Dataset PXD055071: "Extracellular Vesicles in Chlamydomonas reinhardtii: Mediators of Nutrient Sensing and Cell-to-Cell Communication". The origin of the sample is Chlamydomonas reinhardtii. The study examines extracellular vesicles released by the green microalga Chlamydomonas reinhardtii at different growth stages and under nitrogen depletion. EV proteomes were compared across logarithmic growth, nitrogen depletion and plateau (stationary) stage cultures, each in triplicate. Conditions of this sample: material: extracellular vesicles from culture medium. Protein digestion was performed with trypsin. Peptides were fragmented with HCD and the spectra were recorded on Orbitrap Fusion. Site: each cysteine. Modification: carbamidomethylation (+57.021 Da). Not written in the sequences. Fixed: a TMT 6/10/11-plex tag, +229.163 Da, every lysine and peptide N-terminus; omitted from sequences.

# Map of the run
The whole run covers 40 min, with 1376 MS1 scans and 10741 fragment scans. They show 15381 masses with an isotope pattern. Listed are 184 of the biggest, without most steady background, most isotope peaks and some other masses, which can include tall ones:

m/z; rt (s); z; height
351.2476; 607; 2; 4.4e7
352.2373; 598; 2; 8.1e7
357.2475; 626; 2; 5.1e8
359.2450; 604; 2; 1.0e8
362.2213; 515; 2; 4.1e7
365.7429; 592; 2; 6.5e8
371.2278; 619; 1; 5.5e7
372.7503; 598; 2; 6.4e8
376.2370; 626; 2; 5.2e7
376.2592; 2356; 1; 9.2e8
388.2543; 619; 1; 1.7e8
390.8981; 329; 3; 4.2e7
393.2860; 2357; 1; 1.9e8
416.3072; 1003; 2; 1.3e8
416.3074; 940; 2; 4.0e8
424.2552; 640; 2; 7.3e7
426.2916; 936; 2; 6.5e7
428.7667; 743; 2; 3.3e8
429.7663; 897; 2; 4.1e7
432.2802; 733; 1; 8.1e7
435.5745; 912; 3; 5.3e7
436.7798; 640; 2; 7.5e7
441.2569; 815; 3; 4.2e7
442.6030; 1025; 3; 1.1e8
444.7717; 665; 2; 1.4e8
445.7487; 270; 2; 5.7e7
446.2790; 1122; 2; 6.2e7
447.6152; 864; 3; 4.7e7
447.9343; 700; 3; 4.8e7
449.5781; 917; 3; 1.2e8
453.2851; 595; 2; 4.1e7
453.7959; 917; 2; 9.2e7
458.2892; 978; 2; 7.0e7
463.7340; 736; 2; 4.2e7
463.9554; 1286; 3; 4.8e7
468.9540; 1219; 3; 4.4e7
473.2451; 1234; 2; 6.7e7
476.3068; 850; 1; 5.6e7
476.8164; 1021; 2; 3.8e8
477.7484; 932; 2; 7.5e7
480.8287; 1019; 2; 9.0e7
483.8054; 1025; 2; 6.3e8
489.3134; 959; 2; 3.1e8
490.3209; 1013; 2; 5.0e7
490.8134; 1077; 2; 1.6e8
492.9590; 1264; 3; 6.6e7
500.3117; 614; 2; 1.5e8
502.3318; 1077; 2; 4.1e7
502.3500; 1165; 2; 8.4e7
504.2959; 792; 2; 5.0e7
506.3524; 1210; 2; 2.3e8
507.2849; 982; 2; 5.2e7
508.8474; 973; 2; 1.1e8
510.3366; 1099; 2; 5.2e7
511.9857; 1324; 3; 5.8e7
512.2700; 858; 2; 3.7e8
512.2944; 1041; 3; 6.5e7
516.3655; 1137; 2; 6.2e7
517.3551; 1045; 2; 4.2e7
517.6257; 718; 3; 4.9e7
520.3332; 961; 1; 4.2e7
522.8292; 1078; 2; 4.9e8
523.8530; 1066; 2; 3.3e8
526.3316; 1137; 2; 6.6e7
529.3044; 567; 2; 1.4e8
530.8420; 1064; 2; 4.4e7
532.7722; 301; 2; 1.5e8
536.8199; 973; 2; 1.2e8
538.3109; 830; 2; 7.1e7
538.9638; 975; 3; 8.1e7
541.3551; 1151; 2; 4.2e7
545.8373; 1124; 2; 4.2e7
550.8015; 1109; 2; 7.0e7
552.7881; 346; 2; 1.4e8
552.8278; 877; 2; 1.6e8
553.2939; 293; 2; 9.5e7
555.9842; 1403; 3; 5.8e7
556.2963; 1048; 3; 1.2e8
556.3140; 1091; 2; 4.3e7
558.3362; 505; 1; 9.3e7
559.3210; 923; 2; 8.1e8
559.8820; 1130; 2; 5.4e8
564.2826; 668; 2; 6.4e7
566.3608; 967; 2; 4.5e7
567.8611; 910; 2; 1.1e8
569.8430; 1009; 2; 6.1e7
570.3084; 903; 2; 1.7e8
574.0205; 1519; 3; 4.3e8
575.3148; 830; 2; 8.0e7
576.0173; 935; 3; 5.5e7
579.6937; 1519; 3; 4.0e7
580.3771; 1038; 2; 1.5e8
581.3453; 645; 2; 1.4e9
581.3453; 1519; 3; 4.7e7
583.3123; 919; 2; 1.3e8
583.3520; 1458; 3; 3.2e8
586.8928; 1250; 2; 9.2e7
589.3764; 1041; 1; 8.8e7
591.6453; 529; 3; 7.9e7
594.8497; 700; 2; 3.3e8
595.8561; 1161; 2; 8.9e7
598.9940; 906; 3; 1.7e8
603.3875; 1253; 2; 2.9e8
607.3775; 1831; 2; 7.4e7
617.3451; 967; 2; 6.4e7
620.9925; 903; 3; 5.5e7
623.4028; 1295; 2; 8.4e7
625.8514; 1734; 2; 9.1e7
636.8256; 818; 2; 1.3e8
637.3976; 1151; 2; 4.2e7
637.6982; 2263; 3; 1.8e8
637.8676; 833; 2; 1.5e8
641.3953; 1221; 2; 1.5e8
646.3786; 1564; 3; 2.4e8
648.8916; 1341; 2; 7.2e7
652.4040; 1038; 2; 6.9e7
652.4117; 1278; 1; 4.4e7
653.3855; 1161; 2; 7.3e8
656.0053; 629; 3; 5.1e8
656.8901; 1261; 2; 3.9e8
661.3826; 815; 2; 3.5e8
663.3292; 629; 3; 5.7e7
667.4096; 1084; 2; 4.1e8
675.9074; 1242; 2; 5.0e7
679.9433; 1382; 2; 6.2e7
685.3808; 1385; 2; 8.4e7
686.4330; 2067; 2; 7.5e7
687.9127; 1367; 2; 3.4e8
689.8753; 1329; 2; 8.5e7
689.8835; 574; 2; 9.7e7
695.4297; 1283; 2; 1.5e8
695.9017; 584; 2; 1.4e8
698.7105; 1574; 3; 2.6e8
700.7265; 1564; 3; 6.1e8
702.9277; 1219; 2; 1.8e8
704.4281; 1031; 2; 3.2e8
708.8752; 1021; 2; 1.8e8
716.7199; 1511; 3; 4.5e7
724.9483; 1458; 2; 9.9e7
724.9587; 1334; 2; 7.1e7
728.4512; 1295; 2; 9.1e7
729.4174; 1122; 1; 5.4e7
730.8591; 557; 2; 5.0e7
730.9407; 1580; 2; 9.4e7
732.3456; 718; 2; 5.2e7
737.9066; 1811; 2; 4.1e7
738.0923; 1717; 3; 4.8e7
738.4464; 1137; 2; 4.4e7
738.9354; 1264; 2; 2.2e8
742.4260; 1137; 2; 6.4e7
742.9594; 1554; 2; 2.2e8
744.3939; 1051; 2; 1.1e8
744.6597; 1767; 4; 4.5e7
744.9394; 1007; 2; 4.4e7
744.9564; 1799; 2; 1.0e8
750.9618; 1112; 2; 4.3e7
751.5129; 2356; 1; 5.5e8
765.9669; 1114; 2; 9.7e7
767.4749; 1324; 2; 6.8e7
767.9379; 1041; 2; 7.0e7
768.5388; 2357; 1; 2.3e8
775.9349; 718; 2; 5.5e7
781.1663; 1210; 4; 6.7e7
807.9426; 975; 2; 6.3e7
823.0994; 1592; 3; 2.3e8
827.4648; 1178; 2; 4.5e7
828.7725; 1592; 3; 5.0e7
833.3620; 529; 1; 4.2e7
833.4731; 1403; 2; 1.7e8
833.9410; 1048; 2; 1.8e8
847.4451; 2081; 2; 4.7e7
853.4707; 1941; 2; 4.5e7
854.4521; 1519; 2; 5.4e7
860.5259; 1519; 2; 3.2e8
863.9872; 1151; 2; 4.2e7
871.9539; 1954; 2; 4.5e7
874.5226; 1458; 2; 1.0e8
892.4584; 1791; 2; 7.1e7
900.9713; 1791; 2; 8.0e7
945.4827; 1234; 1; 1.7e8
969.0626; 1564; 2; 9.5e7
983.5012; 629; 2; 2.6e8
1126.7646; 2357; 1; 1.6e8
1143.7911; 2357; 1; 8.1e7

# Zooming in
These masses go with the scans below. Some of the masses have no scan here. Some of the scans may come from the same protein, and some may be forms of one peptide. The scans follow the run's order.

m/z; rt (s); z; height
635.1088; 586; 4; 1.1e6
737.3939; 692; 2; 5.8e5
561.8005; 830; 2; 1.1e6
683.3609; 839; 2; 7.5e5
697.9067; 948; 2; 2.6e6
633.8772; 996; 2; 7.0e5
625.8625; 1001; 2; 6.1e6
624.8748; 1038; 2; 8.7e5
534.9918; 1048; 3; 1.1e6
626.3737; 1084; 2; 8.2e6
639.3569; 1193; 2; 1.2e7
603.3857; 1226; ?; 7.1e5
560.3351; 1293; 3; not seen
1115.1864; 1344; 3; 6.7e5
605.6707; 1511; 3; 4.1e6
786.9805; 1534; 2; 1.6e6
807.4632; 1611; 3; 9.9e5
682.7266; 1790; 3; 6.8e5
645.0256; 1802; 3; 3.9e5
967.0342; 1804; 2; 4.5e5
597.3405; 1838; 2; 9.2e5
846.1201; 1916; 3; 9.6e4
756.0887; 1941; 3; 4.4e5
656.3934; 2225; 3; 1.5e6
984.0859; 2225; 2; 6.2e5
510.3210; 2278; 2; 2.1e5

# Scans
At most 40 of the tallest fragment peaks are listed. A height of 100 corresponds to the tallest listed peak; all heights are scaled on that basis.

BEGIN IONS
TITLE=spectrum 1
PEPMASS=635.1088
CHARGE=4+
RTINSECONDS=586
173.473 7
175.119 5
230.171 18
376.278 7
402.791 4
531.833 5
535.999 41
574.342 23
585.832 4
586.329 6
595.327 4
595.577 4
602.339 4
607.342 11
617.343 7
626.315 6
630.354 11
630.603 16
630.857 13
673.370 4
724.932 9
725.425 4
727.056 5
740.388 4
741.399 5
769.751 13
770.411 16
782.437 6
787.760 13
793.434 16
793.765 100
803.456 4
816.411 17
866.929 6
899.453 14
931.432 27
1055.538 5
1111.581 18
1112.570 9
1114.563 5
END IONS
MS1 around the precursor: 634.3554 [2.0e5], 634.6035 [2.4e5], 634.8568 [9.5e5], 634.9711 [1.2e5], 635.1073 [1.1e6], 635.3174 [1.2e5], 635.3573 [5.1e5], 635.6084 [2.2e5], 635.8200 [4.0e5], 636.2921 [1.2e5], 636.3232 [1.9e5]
Annotation:
376.278	y1 +K
402.791	y3^2+ +AK
531.833	y5^2+ +EE
535.999	y8^3+ +GKE
574.342	y9^3+ +D
816.411	b6
931.432	b7 +D
673.370	b9^2+ +GK
866.929	b12^2+ +EEE
630.354	parent-H2O^4+
630.603	parent-NH3^4+
230.171	cleaved tag
630.857	parent-NH3^4+ isotope
Peptide: SNAQADDGKEEEAKK with an M+1 precursor
Confidence in the match: leaning

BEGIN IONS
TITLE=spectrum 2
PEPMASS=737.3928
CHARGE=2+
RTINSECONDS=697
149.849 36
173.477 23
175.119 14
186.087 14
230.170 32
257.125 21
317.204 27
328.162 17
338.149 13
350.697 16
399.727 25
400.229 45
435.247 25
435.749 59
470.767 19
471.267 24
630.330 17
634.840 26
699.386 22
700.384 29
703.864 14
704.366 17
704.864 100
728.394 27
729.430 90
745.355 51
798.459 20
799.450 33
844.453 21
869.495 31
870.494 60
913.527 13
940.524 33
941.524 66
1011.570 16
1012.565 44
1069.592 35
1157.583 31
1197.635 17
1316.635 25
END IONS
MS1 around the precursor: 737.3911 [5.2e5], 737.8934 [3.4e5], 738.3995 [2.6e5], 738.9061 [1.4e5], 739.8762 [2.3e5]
Annotation:
175.119	y1 +R
729.430	y7
844.453	y8 +D
1157.583	y11 +PTD
317.204	b1 +S
630.330	b4 +PTD
745.355	b5 +D
728.394	parent-H2O^2+
230.170	cleaved tag
Peptide: SPTDDPVVATSR
Confidence in the match: leaning

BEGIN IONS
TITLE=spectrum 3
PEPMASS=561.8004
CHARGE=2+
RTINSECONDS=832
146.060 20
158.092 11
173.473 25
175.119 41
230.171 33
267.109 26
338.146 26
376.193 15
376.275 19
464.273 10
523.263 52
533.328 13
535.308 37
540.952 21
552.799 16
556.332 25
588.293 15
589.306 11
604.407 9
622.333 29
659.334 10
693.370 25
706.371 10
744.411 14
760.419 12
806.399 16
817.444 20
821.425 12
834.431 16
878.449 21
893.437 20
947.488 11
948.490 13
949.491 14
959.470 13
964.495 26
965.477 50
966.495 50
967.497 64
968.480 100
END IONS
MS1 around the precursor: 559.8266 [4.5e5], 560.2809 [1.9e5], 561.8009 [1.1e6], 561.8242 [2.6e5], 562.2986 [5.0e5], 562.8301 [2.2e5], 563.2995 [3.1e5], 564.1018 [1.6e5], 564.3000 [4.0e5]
Annotation:
175.119	y1 +R
588.293	y5
659.334	y6 +A
806.399	y7 +F
464.273	b2 +SF
535.308	b3 +A
760.419	b5 +PQ
817.444	b6 +G
948.490	b7 +M
158.092	y1-NH3
552.799	parent-H2O^2+
230.171	cleaved tag
949.491	b7 isotope
Peptide: SFAPQGMR
Confidence in the match: confident

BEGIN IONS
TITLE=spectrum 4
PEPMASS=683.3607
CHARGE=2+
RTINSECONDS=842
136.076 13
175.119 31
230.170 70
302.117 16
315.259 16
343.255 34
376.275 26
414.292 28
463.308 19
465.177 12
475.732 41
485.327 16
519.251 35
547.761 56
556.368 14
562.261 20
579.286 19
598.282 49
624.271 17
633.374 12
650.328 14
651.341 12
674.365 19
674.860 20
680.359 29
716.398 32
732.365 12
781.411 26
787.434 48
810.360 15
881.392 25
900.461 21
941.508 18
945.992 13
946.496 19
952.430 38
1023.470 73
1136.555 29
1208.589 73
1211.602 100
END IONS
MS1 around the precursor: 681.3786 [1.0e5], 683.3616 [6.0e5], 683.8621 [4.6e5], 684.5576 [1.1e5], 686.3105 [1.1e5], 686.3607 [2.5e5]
Annotation:
175.119	y1 +R
579.286	y5
650.328	y6 +A
810.360	y7 +C
881.392	y8 +A
952.430	y9 +A
1023.470	y10 +A
343.255	b1 +L
414.292	b2 +A
485.327	b3 +A
556.368	b4 +A
716.398	b5 +C
787.434	b6 +A
941.508	b8 +PG
562.261	y5-NH3
315.259	a1
136.076	immonium Y
230.170	cleaved tag
Peptide: LAAACAPGYSR
Confidence in the match: confident

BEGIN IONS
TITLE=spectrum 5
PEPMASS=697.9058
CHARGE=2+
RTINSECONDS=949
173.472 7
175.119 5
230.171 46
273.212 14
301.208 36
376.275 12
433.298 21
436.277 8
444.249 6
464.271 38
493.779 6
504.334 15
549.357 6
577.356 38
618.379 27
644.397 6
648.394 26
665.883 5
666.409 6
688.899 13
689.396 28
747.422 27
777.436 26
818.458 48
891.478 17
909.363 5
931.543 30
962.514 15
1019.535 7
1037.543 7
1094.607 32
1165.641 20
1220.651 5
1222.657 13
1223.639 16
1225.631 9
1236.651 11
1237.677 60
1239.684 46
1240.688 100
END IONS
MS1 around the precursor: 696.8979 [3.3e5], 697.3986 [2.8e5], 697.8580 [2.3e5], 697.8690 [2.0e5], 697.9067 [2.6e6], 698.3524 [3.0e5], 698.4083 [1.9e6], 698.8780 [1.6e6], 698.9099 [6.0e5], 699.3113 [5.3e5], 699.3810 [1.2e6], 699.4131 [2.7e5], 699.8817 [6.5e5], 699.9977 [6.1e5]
Annotation:
376.275	y1 +K
433.298	y2 +G
504.334	y3 +A
618.379	y4 +N
747.422	y5 +E
818.458	y6 +A
931.543	y7 +L
1094.607	y8 +Y
301.208	b1 +A
464.271	b2 +Y
577.356	b3 +L
648.394	b4 +A
777.436	b5 +E
891.478	b6 +N
962.514	b7 +A
1019.535	b8 +G
273.212	a1
436.277	a2
549.357	a3
688.899	parent-H2O^2+
689.396	parent-NH3^2+
230.171	cleaved tag
Peptide: AYLAENAGK
Confidence in the match: confident

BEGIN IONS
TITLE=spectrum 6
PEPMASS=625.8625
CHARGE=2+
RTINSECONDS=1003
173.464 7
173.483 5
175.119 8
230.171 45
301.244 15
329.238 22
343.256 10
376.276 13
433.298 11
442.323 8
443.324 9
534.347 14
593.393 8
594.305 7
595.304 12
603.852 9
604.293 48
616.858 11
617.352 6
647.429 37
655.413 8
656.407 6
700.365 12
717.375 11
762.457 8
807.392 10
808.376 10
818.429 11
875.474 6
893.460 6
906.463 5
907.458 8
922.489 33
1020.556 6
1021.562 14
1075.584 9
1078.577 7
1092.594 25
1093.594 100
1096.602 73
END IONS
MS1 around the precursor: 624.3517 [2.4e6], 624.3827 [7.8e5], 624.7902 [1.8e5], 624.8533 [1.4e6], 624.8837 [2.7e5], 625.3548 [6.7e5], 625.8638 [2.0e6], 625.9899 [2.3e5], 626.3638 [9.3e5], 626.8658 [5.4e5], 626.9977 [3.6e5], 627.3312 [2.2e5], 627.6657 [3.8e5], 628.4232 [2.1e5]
Annotation:
376.276	y1 +K
433.298	y2 +G
534.347	y3 +T
647.429	y4 +L
762.457	y5 +D
922.489	y6 +C
329.238	b1 +V
604.293	b3 +CD
717.375	b4 +L
818.429	b5 +T
301.244	a1
616.858	parent-H2O^2+
617.352	parent-NH3^2+
230.171	cleaved tag
Peptide: VCDLTGK
Confidence in the match: confident

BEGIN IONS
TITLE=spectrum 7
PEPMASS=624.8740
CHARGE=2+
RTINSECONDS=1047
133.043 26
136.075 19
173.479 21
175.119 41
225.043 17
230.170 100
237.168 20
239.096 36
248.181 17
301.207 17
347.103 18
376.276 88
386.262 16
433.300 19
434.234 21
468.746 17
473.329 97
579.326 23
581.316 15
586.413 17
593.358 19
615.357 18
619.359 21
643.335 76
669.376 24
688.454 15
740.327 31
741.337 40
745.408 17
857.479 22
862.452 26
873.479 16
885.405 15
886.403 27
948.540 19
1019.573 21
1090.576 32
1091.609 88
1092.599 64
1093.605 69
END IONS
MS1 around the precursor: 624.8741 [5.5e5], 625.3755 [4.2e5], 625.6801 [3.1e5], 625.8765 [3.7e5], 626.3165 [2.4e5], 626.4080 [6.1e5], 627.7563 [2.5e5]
Annotation:
376.276	y1 +K
688.454	y4 +ALQ
948.540	y6 +ME
301.207	b1 +A
745.408	b5
873.479	b6 +Q
230.170	cleaved tag
Peptide: AMEALQK
Confidence in the match: fairly confident

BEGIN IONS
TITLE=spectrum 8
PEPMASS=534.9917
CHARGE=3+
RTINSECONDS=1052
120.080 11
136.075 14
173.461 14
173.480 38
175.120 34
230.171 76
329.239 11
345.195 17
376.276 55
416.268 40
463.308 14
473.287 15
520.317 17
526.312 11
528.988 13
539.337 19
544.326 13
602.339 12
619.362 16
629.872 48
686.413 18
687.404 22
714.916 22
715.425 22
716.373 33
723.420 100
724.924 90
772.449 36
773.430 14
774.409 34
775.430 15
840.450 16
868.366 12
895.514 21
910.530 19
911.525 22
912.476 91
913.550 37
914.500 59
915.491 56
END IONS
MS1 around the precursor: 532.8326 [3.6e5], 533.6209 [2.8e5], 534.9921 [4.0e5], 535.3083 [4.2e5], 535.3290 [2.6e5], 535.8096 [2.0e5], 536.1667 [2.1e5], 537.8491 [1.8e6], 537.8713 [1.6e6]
Annotation:
175.120	y1 +R
416.268	y5^2+
329.239	b1 +V
544.326	b3 +NT
772.449	b5 +LD
629.872	b7^2+ +KE
686.413	b8^2+ +I
714.916	b9^2+ +G
526.312	b3-H2O
528.988	parent-H2O^3+
230.171	cleaved tag
Peptide: VNTLDKEIGR
Confidence in the match: confident

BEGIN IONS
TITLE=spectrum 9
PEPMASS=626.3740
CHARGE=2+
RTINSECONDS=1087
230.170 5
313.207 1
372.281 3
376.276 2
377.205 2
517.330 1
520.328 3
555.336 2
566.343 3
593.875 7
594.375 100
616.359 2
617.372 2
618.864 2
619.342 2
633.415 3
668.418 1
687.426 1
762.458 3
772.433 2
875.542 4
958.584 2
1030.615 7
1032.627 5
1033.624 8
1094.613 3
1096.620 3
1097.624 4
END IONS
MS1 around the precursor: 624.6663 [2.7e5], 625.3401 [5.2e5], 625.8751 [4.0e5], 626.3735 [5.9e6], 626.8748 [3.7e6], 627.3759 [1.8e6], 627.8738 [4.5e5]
Annotation:
376.276	y1 +K
520.328	y3 +GS
633.415	y4 +L
762.458	y5 +E
875.542	y6 +I
377.205	b1 +M[+15.9949]
555.336	b3-CH4SO
668.418	b4-CH4SO
594.375	parent-CH4SO^2+
617.372	parent-H2O^2+
230.170	cleaved tag
Peptide: M[+15.9949]IELGSK
Confidence in the match: fairly confident

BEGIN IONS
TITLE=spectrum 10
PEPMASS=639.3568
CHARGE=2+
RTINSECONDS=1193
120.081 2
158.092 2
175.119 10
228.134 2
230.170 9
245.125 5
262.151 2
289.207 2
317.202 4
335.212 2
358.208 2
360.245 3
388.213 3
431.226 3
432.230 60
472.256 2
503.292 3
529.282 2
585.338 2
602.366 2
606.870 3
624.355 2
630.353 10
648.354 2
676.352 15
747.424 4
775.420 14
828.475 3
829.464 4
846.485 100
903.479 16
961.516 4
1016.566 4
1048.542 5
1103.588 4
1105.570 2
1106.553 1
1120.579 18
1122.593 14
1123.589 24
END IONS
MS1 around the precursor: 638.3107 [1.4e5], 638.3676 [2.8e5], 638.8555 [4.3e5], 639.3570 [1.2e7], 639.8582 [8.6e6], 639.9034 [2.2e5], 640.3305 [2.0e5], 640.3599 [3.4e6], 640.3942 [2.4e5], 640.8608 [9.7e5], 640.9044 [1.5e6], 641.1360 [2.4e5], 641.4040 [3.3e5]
Annotation:
175.119	y1 +R
262.151	y2 +S
503.292	y4 +QI
602.366	y5 +V
846.485	y7 +PF
961.516	y8 +D
317.202	b1 +S
432.230	b2 +D
529.282	b3 +P
676.352	b4 +F
775.420	b5 +V
903.479	b6 +Q
1016.566	b7 +I
1103.588	b8 +S
158.092	y1-NH3
245.125	y2-NH3
358.208	y3-NH3
585.338	y5-NH3
828.475	y7-H2O
829.464	y7-NH3
472.256	y8-H2O^2+
289.207	a1
648.354	a4
747.424	a5
630.353	parent-H2O^2+
228.134	int(VQ)
120.081	immonium F
230.170	cleaved tag
Peptide: SDPFVQISR
Confidence in the match: confident

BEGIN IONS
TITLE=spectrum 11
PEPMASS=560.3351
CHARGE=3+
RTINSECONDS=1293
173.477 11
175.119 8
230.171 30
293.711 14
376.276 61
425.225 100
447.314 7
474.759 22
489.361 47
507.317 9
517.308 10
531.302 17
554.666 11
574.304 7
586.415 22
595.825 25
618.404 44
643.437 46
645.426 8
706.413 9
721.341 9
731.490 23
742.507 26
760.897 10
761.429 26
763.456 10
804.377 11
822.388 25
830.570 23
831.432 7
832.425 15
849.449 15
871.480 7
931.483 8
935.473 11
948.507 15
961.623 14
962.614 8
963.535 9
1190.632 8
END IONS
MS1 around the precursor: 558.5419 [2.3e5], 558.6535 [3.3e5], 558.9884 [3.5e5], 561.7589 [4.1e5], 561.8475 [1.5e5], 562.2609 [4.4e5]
Annotation:
376.276	y1 +K
489.361	y2 +L
618.404	y3 +E
731.490	y4 +I
849.449	b5
425.225	b5^2+
948.507	b6 +V
474.759	b6^2+
531.302	b7^2+ +I
1190.632	b8 +E
595.825	b8^2+
831.432	b5-H2O
832.425	b5-NH3
931.483	b6-NH3
554.666	parent-NH3^3+
230.171	cleaved tag
Peptide: RYNADVIELK
Confidence in the match: confident

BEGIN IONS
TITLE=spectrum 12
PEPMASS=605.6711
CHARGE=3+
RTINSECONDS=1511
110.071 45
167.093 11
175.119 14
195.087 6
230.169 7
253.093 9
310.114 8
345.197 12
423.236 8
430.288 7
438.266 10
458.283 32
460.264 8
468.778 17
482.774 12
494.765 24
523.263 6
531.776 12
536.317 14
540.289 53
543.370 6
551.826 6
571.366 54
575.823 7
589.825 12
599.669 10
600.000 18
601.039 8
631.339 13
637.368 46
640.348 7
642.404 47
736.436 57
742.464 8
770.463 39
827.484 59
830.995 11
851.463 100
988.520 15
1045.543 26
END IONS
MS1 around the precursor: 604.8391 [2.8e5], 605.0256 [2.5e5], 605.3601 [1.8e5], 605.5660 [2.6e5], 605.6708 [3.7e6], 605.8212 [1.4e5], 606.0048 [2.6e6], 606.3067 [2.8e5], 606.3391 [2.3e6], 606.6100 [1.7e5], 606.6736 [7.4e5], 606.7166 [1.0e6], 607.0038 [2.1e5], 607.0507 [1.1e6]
Annotation:
175.119	y1 +R
423.236	y3 +FT
536.317	y4 +L
637.368	y5 +T
736.436	y6 +V
851.463	y7 +D
988.520	y8 +H
494.765	y8^2+
1045.543	y9 +G
345.197	b1 +D
458.283	b2 +L
571.366	b3 +I
642.404	b4 +A
770.463	b5 +Q
827.484	b6 +G
482.774	b7^2+ +H
540.289	b8^2+ +D
589.825	b9^2+ +V
640.348	b10^2+ +T
531.776	b8-NH3^2+
631.339	b10-H2O^2+
430.288	a2
543.370	a3
742.464	a5
599.669	parent-H2O^3+
600.000	parent-NH3^3+
167.093	int(GH-CO)
195.087	int(GH)
253.093	int(HD)
310.114	int(GHD)
110.071	immonium H
230.169	cleaved tag
Peptide: DLIAQGHDVTLFTR
Confidence in the match: confident

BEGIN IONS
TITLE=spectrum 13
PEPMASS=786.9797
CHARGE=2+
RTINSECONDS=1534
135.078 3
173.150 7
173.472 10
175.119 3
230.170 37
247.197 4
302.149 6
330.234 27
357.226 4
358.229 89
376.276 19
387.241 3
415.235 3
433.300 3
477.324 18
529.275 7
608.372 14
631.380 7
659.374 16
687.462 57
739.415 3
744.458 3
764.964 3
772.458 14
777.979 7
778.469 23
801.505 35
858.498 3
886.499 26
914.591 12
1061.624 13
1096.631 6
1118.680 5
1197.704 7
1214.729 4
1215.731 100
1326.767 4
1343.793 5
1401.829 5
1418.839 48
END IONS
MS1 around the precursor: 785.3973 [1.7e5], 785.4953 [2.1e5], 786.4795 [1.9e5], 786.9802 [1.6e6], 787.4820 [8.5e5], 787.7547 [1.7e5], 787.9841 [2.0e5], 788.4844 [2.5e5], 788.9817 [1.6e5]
Annotation:
376.276	y1 +K
477.324	y2 +T
687.462	y4 +PI
801.505	y5 +N
914.591	y6 +I
1118.680	y8 +GF
1215.731	y9 +P
608.372	y9^2+
358.229	b1 +Q
659.374	b4 +PGF
772.458	b5 +I
886.499	b6 +N
1096.631	b8 +PI
330.234	a1
631.380	a4
744.458	a5
777.979	parent-H2O^2+
778.469	parent-NH3^2+
302.149	int(PGF)
415.235	int(PGFI)
529.275	int(PGFIN)
230.170	cleaved tag
Peptide: QPGFINPITK
Confidence in the match: confident

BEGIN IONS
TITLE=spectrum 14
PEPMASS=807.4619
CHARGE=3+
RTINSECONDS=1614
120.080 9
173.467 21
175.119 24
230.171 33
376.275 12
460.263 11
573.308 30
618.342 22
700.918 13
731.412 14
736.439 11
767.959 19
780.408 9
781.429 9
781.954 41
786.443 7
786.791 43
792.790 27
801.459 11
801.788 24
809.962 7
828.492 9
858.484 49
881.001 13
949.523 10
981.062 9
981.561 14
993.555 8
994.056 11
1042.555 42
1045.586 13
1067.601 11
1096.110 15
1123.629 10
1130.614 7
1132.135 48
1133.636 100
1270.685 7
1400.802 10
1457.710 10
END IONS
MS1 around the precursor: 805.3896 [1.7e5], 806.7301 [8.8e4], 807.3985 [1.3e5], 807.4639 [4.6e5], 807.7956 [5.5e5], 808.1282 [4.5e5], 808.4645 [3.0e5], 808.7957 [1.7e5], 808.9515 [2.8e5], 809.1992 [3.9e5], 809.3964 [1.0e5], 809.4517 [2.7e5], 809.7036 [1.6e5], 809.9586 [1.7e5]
Annotation:
175.119	y1 +R
858.484	y7
1400.802	y10 +GQK
700.918	y10^2+
736.439	y11^2+ +A
809.962	y12^2+ +F
981.062	y16^2+
1045.586	y17^2+ +E
460.263	b2 +TE
731.412	b5 +GTI
949.523	b7 +AF
781.954	b11^2+
881.001	b13^2+ +PT
993.555	b15^2+ +PQ
1123.629	b17^2+ +FL
801.459	parent-H2O^3+
801.788	parent-NH3^3+
120.080	immonium F
230.171	cleaved tag
981.561	y16^2+ isotope
994.056	b15^2+ isotope
Peptide: TEGTIAFAGQKPTPQFLR
Confidence in the match: confident

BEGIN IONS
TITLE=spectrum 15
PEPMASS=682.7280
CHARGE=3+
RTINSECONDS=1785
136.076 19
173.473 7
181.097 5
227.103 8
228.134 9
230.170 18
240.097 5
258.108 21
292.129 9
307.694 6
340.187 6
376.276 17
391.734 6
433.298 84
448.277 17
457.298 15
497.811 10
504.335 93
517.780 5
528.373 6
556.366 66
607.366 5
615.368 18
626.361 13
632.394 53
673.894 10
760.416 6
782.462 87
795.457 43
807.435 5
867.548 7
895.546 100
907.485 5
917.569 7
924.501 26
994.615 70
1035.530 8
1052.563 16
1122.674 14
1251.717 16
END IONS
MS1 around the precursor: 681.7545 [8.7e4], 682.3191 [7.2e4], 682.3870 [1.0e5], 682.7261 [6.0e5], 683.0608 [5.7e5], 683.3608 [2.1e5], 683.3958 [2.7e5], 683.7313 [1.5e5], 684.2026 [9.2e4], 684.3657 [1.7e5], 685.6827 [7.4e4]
Annotation:
376.276	y1 +K
433.298	y2 +G
504.335	y3 +A
632.394	y4 +Q
795.457	y5 +Y
924.501	y6 +E
1052.563	y7 +Q
457.298	b2 +VQ
556.366	b3 +V
782.462	b5 +PE
895.546	b6 +L
994.615	b7 +V
1122.674	b8 +Q
1251.717	b9 +E
615.368	y4-NH3
1035.530	y7-NH3
517.780	y7-H2O^2+
528.373	a3
867.548	a6
227.103	int(PE)
228.134	int(QV)
240.097	int(QE-H2O)
258.108	int(QE)
292.129	int(YQ)
340.187	int(PEL)
136.076	immonium Y
230.170	cleaved tag
Peptide: VQVPELVQEYQAGK
Confidence in the match: confident

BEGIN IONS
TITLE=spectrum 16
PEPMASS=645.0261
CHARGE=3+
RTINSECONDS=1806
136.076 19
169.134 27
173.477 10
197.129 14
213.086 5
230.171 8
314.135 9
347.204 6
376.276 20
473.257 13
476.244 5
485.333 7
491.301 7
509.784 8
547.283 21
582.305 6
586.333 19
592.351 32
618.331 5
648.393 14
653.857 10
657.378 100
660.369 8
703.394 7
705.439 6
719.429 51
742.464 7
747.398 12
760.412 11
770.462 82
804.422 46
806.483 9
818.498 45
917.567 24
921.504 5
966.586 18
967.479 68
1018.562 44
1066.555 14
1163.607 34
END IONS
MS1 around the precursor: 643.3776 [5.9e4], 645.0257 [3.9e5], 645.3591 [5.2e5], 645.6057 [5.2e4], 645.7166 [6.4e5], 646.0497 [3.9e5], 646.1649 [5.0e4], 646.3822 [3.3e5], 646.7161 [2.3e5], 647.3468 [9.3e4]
Annotation:
347.204	y3 +ATR
476.244	y4 +E
547.283	y5 +A
660.369	y6 +I
747.398	y7 +S
804.422	y8 +G
967.479	y9 +Y
1066.555	y10 +V
1163.607	y11 +P
582.305	y11^2+
473.257	b2 +NE
586.333	b3 +I
657.378	b4 +A
770.462	b5 +I
966.586	b7 +PV
742.464	a5
169.134	int(PV-CO)
197.129	int(PV)
136.076	immonium Y
230.171	cleaved tag
Peptide: NEIAIPVYGSIAEATR
Confidence in the match: confident

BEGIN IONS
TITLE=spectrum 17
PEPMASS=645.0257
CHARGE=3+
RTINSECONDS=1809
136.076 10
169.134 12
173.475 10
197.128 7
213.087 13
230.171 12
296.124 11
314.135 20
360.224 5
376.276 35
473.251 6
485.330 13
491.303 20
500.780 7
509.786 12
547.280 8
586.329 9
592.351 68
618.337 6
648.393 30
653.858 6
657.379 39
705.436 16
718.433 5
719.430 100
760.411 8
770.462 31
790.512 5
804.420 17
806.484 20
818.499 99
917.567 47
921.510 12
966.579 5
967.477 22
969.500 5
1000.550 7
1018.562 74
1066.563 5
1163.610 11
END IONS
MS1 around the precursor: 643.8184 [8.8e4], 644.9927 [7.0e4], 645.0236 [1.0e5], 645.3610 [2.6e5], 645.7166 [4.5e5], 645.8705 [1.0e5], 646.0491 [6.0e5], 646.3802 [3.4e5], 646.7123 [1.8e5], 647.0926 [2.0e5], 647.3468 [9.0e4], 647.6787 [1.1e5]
The same precursor as scan 16 and at about the same time. The peaks in common include that scan's b4, b5, b7, y5, y8, y9, y10 and y11.
Annotation:
547.280	y5
804.420	y8 +GSI
967.477	y9 +Y
1066.563	y10 +V
1163.610	y11 +P
473.251	b2 +NE
586.329	b3 +I
657.379	b4 +A
770.462	b5 +I
966.579	b7 +PV
136.076	immonium Y
230.171	cleaved tag
Peptide: NEIAIPVYGSIAEATR
Confidence in the match: confident

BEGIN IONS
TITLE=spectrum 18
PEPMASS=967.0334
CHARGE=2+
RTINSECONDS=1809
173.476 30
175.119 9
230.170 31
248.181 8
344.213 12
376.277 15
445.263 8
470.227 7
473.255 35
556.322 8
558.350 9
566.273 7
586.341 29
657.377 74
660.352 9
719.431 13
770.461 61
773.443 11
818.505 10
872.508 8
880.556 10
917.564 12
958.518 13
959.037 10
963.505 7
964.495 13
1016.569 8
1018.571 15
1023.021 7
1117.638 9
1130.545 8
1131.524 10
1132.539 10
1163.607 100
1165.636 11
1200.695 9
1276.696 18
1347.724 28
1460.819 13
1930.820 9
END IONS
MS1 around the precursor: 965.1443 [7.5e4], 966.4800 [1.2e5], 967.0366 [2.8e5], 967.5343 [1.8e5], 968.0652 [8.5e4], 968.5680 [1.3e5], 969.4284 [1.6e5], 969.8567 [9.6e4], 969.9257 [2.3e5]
Same neutral mass as scan 17, in a different charge state and at about the same time. Recurring here: that scan's b2, b3, b4, b5 and y11.
Annotation:
175.119	y1 +R
1163.607	y11
1276.696	y12 +I
1347.724	y13 +A
1460.819	y14 +I
344.213	b1 +N
473.255	b2 +E
586.341	b3 +I
657.377	b4 +A
770.461	b5 +I
445.263	a2
558.350	a3
958.518	parent-NH3^2+
230.170	cleaved tag
Peptide: NEIAIPVYGSIAEATR
Confidence in the match: fairly confident

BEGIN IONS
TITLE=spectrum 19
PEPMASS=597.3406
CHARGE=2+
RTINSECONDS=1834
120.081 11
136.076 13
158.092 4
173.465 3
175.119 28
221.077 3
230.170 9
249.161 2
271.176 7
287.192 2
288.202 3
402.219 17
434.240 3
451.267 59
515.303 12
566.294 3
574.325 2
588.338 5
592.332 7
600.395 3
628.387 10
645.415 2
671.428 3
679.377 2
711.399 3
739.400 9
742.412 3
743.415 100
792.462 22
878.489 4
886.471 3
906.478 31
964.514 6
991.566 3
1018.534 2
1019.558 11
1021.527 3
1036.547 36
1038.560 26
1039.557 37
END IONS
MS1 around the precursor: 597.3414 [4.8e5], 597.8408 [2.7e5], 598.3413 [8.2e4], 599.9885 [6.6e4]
Annotation:
175.119	y1 +R
288.202	y2 +L
451.267	y3 +Y
566.294	y4 +D
679.377	y5 +L
792.462	y6 +L
287.192	b1 +G
402.219	b2 +D
515.303	b3 +L
628.387	b4 +L
743.415	b5 +D
906.478	b6 +Y
1019.558	b7 +L
158.092	y1-NH3
271.176	y2-NH3
434.240	y3-NH3
600.395	a4
991.566	a7
588.338	parent-H2O^2+
136.076	immonium Y
230.170	cleaved tag
Peptide: GDLLDYLR
Confidence in the match: confident

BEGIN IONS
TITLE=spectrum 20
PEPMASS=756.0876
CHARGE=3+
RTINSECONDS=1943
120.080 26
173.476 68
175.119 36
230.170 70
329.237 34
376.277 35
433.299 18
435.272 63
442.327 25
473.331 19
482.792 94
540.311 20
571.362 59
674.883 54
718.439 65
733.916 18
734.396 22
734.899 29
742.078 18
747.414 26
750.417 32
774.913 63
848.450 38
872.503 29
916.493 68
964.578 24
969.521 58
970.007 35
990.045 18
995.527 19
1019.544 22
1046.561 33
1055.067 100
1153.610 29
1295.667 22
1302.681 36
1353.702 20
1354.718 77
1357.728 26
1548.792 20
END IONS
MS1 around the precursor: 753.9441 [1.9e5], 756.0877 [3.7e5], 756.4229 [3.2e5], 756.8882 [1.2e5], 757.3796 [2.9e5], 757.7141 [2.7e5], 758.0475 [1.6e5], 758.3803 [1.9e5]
Annotation:
175.119	y1 +R
435.272	y3 +FL
964.578	y6 +GKD
482.792	y6^2+
540.311	y7^2+ +D
1295.667	y9 +SE
1548.792	y12 +PGV
774.913	y12^2+
848.450	y13^2+ +F
969.521	y15^2+ +LE
329.237	b1 +V
442.327	b2 +L
571.362	b3 +E
718.439	b4 +F
872.503	b6 +PG
1302.681	b10
916.493	b13^2+ +GKD
990.045	b14^2+ +F
1046.561	b15^2+ +L
750.417	parent-NH3^3+
120.080	immonium F
230.170	cleaved tag
Peptide: VLEFPGVSEDGKDFLR
Confidence in the match: confident

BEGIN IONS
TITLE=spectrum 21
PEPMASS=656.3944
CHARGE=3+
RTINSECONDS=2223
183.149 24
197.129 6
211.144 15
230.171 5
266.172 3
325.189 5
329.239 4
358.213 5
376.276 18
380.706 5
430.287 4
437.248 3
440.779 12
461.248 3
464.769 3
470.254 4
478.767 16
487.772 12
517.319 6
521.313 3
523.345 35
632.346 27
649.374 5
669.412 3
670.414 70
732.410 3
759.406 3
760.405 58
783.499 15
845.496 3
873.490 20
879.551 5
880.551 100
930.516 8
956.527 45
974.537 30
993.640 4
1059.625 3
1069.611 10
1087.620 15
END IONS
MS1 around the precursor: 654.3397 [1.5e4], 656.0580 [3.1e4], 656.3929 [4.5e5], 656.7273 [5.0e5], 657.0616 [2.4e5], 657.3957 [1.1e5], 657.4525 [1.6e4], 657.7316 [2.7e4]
Annotation:
376.276	y1 +K
523.345	y2 +F
670.414	y3 +F
783.499	y4 +I
880.551	y5 +P
440.779	y5^2+
993.640	y6 +L
329.239	b1 +V
430.287	b2 +T
517.319	b3 +S
632.346	b4 +D
760.405	b5 +Q
873.490	b6 +L
974.537	b7 +T
1087.620	b8 +L
956.527	b7-H2O
1069.611	b8-H2O
732.410	a5
845.496	a6
1059.625	a8
183.149	int(LP-CO)
211.144	int(LP)
358.213	int(PIF)
230.171	cleaved tag
Peptide: VTSDQLTLPIFFK
Confidence in the match: confident

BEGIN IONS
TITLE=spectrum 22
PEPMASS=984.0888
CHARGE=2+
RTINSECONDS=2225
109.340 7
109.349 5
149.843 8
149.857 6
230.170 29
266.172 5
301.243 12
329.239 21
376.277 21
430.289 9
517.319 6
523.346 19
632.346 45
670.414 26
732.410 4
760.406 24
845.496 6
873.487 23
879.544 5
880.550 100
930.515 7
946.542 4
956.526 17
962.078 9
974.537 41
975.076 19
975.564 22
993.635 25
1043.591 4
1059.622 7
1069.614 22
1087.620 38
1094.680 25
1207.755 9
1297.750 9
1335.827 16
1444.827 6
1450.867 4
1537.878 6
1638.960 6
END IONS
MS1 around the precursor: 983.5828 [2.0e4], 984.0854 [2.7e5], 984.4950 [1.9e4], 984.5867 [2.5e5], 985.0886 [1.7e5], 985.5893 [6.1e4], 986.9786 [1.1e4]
The same neutral mass as scan 21, in a different charge state and at about the same time. Recurring here: that scan's b6, b7, b8, y1, y2, y3, y5 and y6.
Annotation:
376.277	y1 +K
523.346	y2 +F
670.414	y3 +F
880.550	y5 +PI
993.635	y6 +L
1094.680	y7 +T
1335.827	y9 +QL
1537.878	y11 +SD
329.239	b1 +V
430.289	b2 +T
517.319	b3 +S
632.346	b4 +D
760.406	b5 +Q
873.487	b6 +L
974.537	b7 +T
1087.620	b8 +L
1297.750	b10 +PI
1444.827	b11 +F
956.526	b7-H2O
1069.614	b8-H2O
301.243	a1
732.410	a5
845.496	a6
946.542	a7
1059.622	a8
975.076	parent-H2O^2+
975.564	parent-NH3^2+
230.170	cleaved tag
Peptide: VTSDQLTLPIFFK
Confidence in the match: confident

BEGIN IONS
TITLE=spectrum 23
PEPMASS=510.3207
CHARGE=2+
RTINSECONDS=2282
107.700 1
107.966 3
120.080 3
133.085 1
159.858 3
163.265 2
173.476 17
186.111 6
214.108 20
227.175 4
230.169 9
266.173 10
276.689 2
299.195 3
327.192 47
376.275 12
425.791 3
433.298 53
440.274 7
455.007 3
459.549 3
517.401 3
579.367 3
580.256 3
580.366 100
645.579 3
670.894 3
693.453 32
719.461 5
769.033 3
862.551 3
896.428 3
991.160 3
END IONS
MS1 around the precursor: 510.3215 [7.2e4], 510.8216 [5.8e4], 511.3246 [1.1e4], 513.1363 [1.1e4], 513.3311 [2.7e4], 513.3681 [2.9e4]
Annotation: none made
Peptide: no confident match

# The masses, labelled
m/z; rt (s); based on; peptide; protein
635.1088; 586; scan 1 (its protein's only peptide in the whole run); SNAQADDGKEEEAKK with an M+1 precursor (uncertain); Uncharacterized protein (A0A2K3DAF7), if the peptide is right (rests on one peptide)
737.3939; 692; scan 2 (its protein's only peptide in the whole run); SPTDDPVVATSR (uncertain); a variant or close relative of Leucine-rich repeat-containing N-terminal plant-type domain-containing protein (A0A2K3CRH8), if the peptide is right (rests on one peptide)
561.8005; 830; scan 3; SFAPQGMR; ABC transporter domain-containing protein (A0A2K3DIH7)
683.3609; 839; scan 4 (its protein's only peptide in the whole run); LAAACAPGYSR; Polycystin cation channel PKD1/PKD2 domain-containing protein (A0A2K3D706) (rests on one peptide)
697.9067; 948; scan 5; AYLAENAGK; Large ribosomal subunit protein bL28c (A8HWS8)
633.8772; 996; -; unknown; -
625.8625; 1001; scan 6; VCDLTGK; Large ribosomal subunit protein bL28c (A8HWS8)
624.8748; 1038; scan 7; AMEALQK; alanine--glyoxylate transaminase (A8JFJ2)
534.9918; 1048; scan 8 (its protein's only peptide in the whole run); VNTLDKEIGR; Uncharacterized protein (A0A2K3E4N7) (rests on one peptide)
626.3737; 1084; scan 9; M[+15.9949]IELGSK; C2 domain-containing protein (A0A2K3DX01)
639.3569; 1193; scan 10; SDPFVQISR; C2 domain-containing protein (A0A2K3DX01)
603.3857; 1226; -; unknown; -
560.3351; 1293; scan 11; RYNADVIELK; alanine--glyoxylate transaminase (A8JFJ2)
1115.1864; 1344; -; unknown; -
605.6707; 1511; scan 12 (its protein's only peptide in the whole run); DLIAQGHDVTLFTR; Rap38 (rests on one peptide)
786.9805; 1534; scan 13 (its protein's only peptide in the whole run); QPGFINPITK; Adenine/guanine permease AZG1 (A0A2K3DMN4) (rests on one peptide)
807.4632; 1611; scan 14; TEGTIAFAGQKPTPQFLR; ABC transporter domain-containing protein (A0A2K3DIH7)
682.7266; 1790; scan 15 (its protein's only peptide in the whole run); VQVPELVQEYQAGK; S-(hydroxymethyl)glutathione dehydrogenase (A0A2K3D6Q9) (rests on one peptide)
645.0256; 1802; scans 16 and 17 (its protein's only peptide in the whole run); NEIAIPVYGSIAEATR; ATP citrate synthase (A0A2K3E135) (rests on one peptide)
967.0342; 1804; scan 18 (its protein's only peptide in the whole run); NEIAIPVYGSIAEATR; ATP citrate synthase (A0A2K3E135) (rests on one peptide)
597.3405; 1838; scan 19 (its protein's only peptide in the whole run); GDLLDYLR; Uncharacterized protein (A8IA26) (rests on one peptide)
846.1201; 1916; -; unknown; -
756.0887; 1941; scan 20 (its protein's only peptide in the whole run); VLEFPGVSEDGKDFLR; Protein kinase domain-containing protein (A0A2K3D170) (rests on one peptide)
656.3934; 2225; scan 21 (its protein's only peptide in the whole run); VTSDQLTLPIFFK; Uncharacterized protein (A0A2K3E2F5) (rests on one peptide)
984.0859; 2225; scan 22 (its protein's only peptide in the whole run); VTSDQLTLPIFFK; Uncharacterized protein (A0A2K3E2F5) (rests on one peptide)
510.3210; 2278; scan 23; unknown; -

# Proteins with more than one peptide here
- Scans 3 and 14: 2 peptides of ABC transporter domain-containing protein (CHLRE_07g313250v5, A0A2K3DIH7). These scans cover residues 27-34 and 96-113 of its 621 residues.
- Scans 5 and 6: 2 peptides of Large ribosomal subunit protein bL28c (CHLRE_06g265800v5, A8HWS8). These scans cover residues 36-42 and 121-129 of its 195 residues.
- Scans 7 and 11: 2 peptides of alanine--glyoxylate transaminase (CHLRE_06g294650v5, A8JFJ2). These scans cover residues 151-160 and 259-265 of its 422 residues.
- Scans 9 and 10: 2 peptides of C2 domain-containing protein (CHLRE_03g170150v5, A0A2K3DX01). These scans cover residues 116-124 and 194-200 of its 645 residues.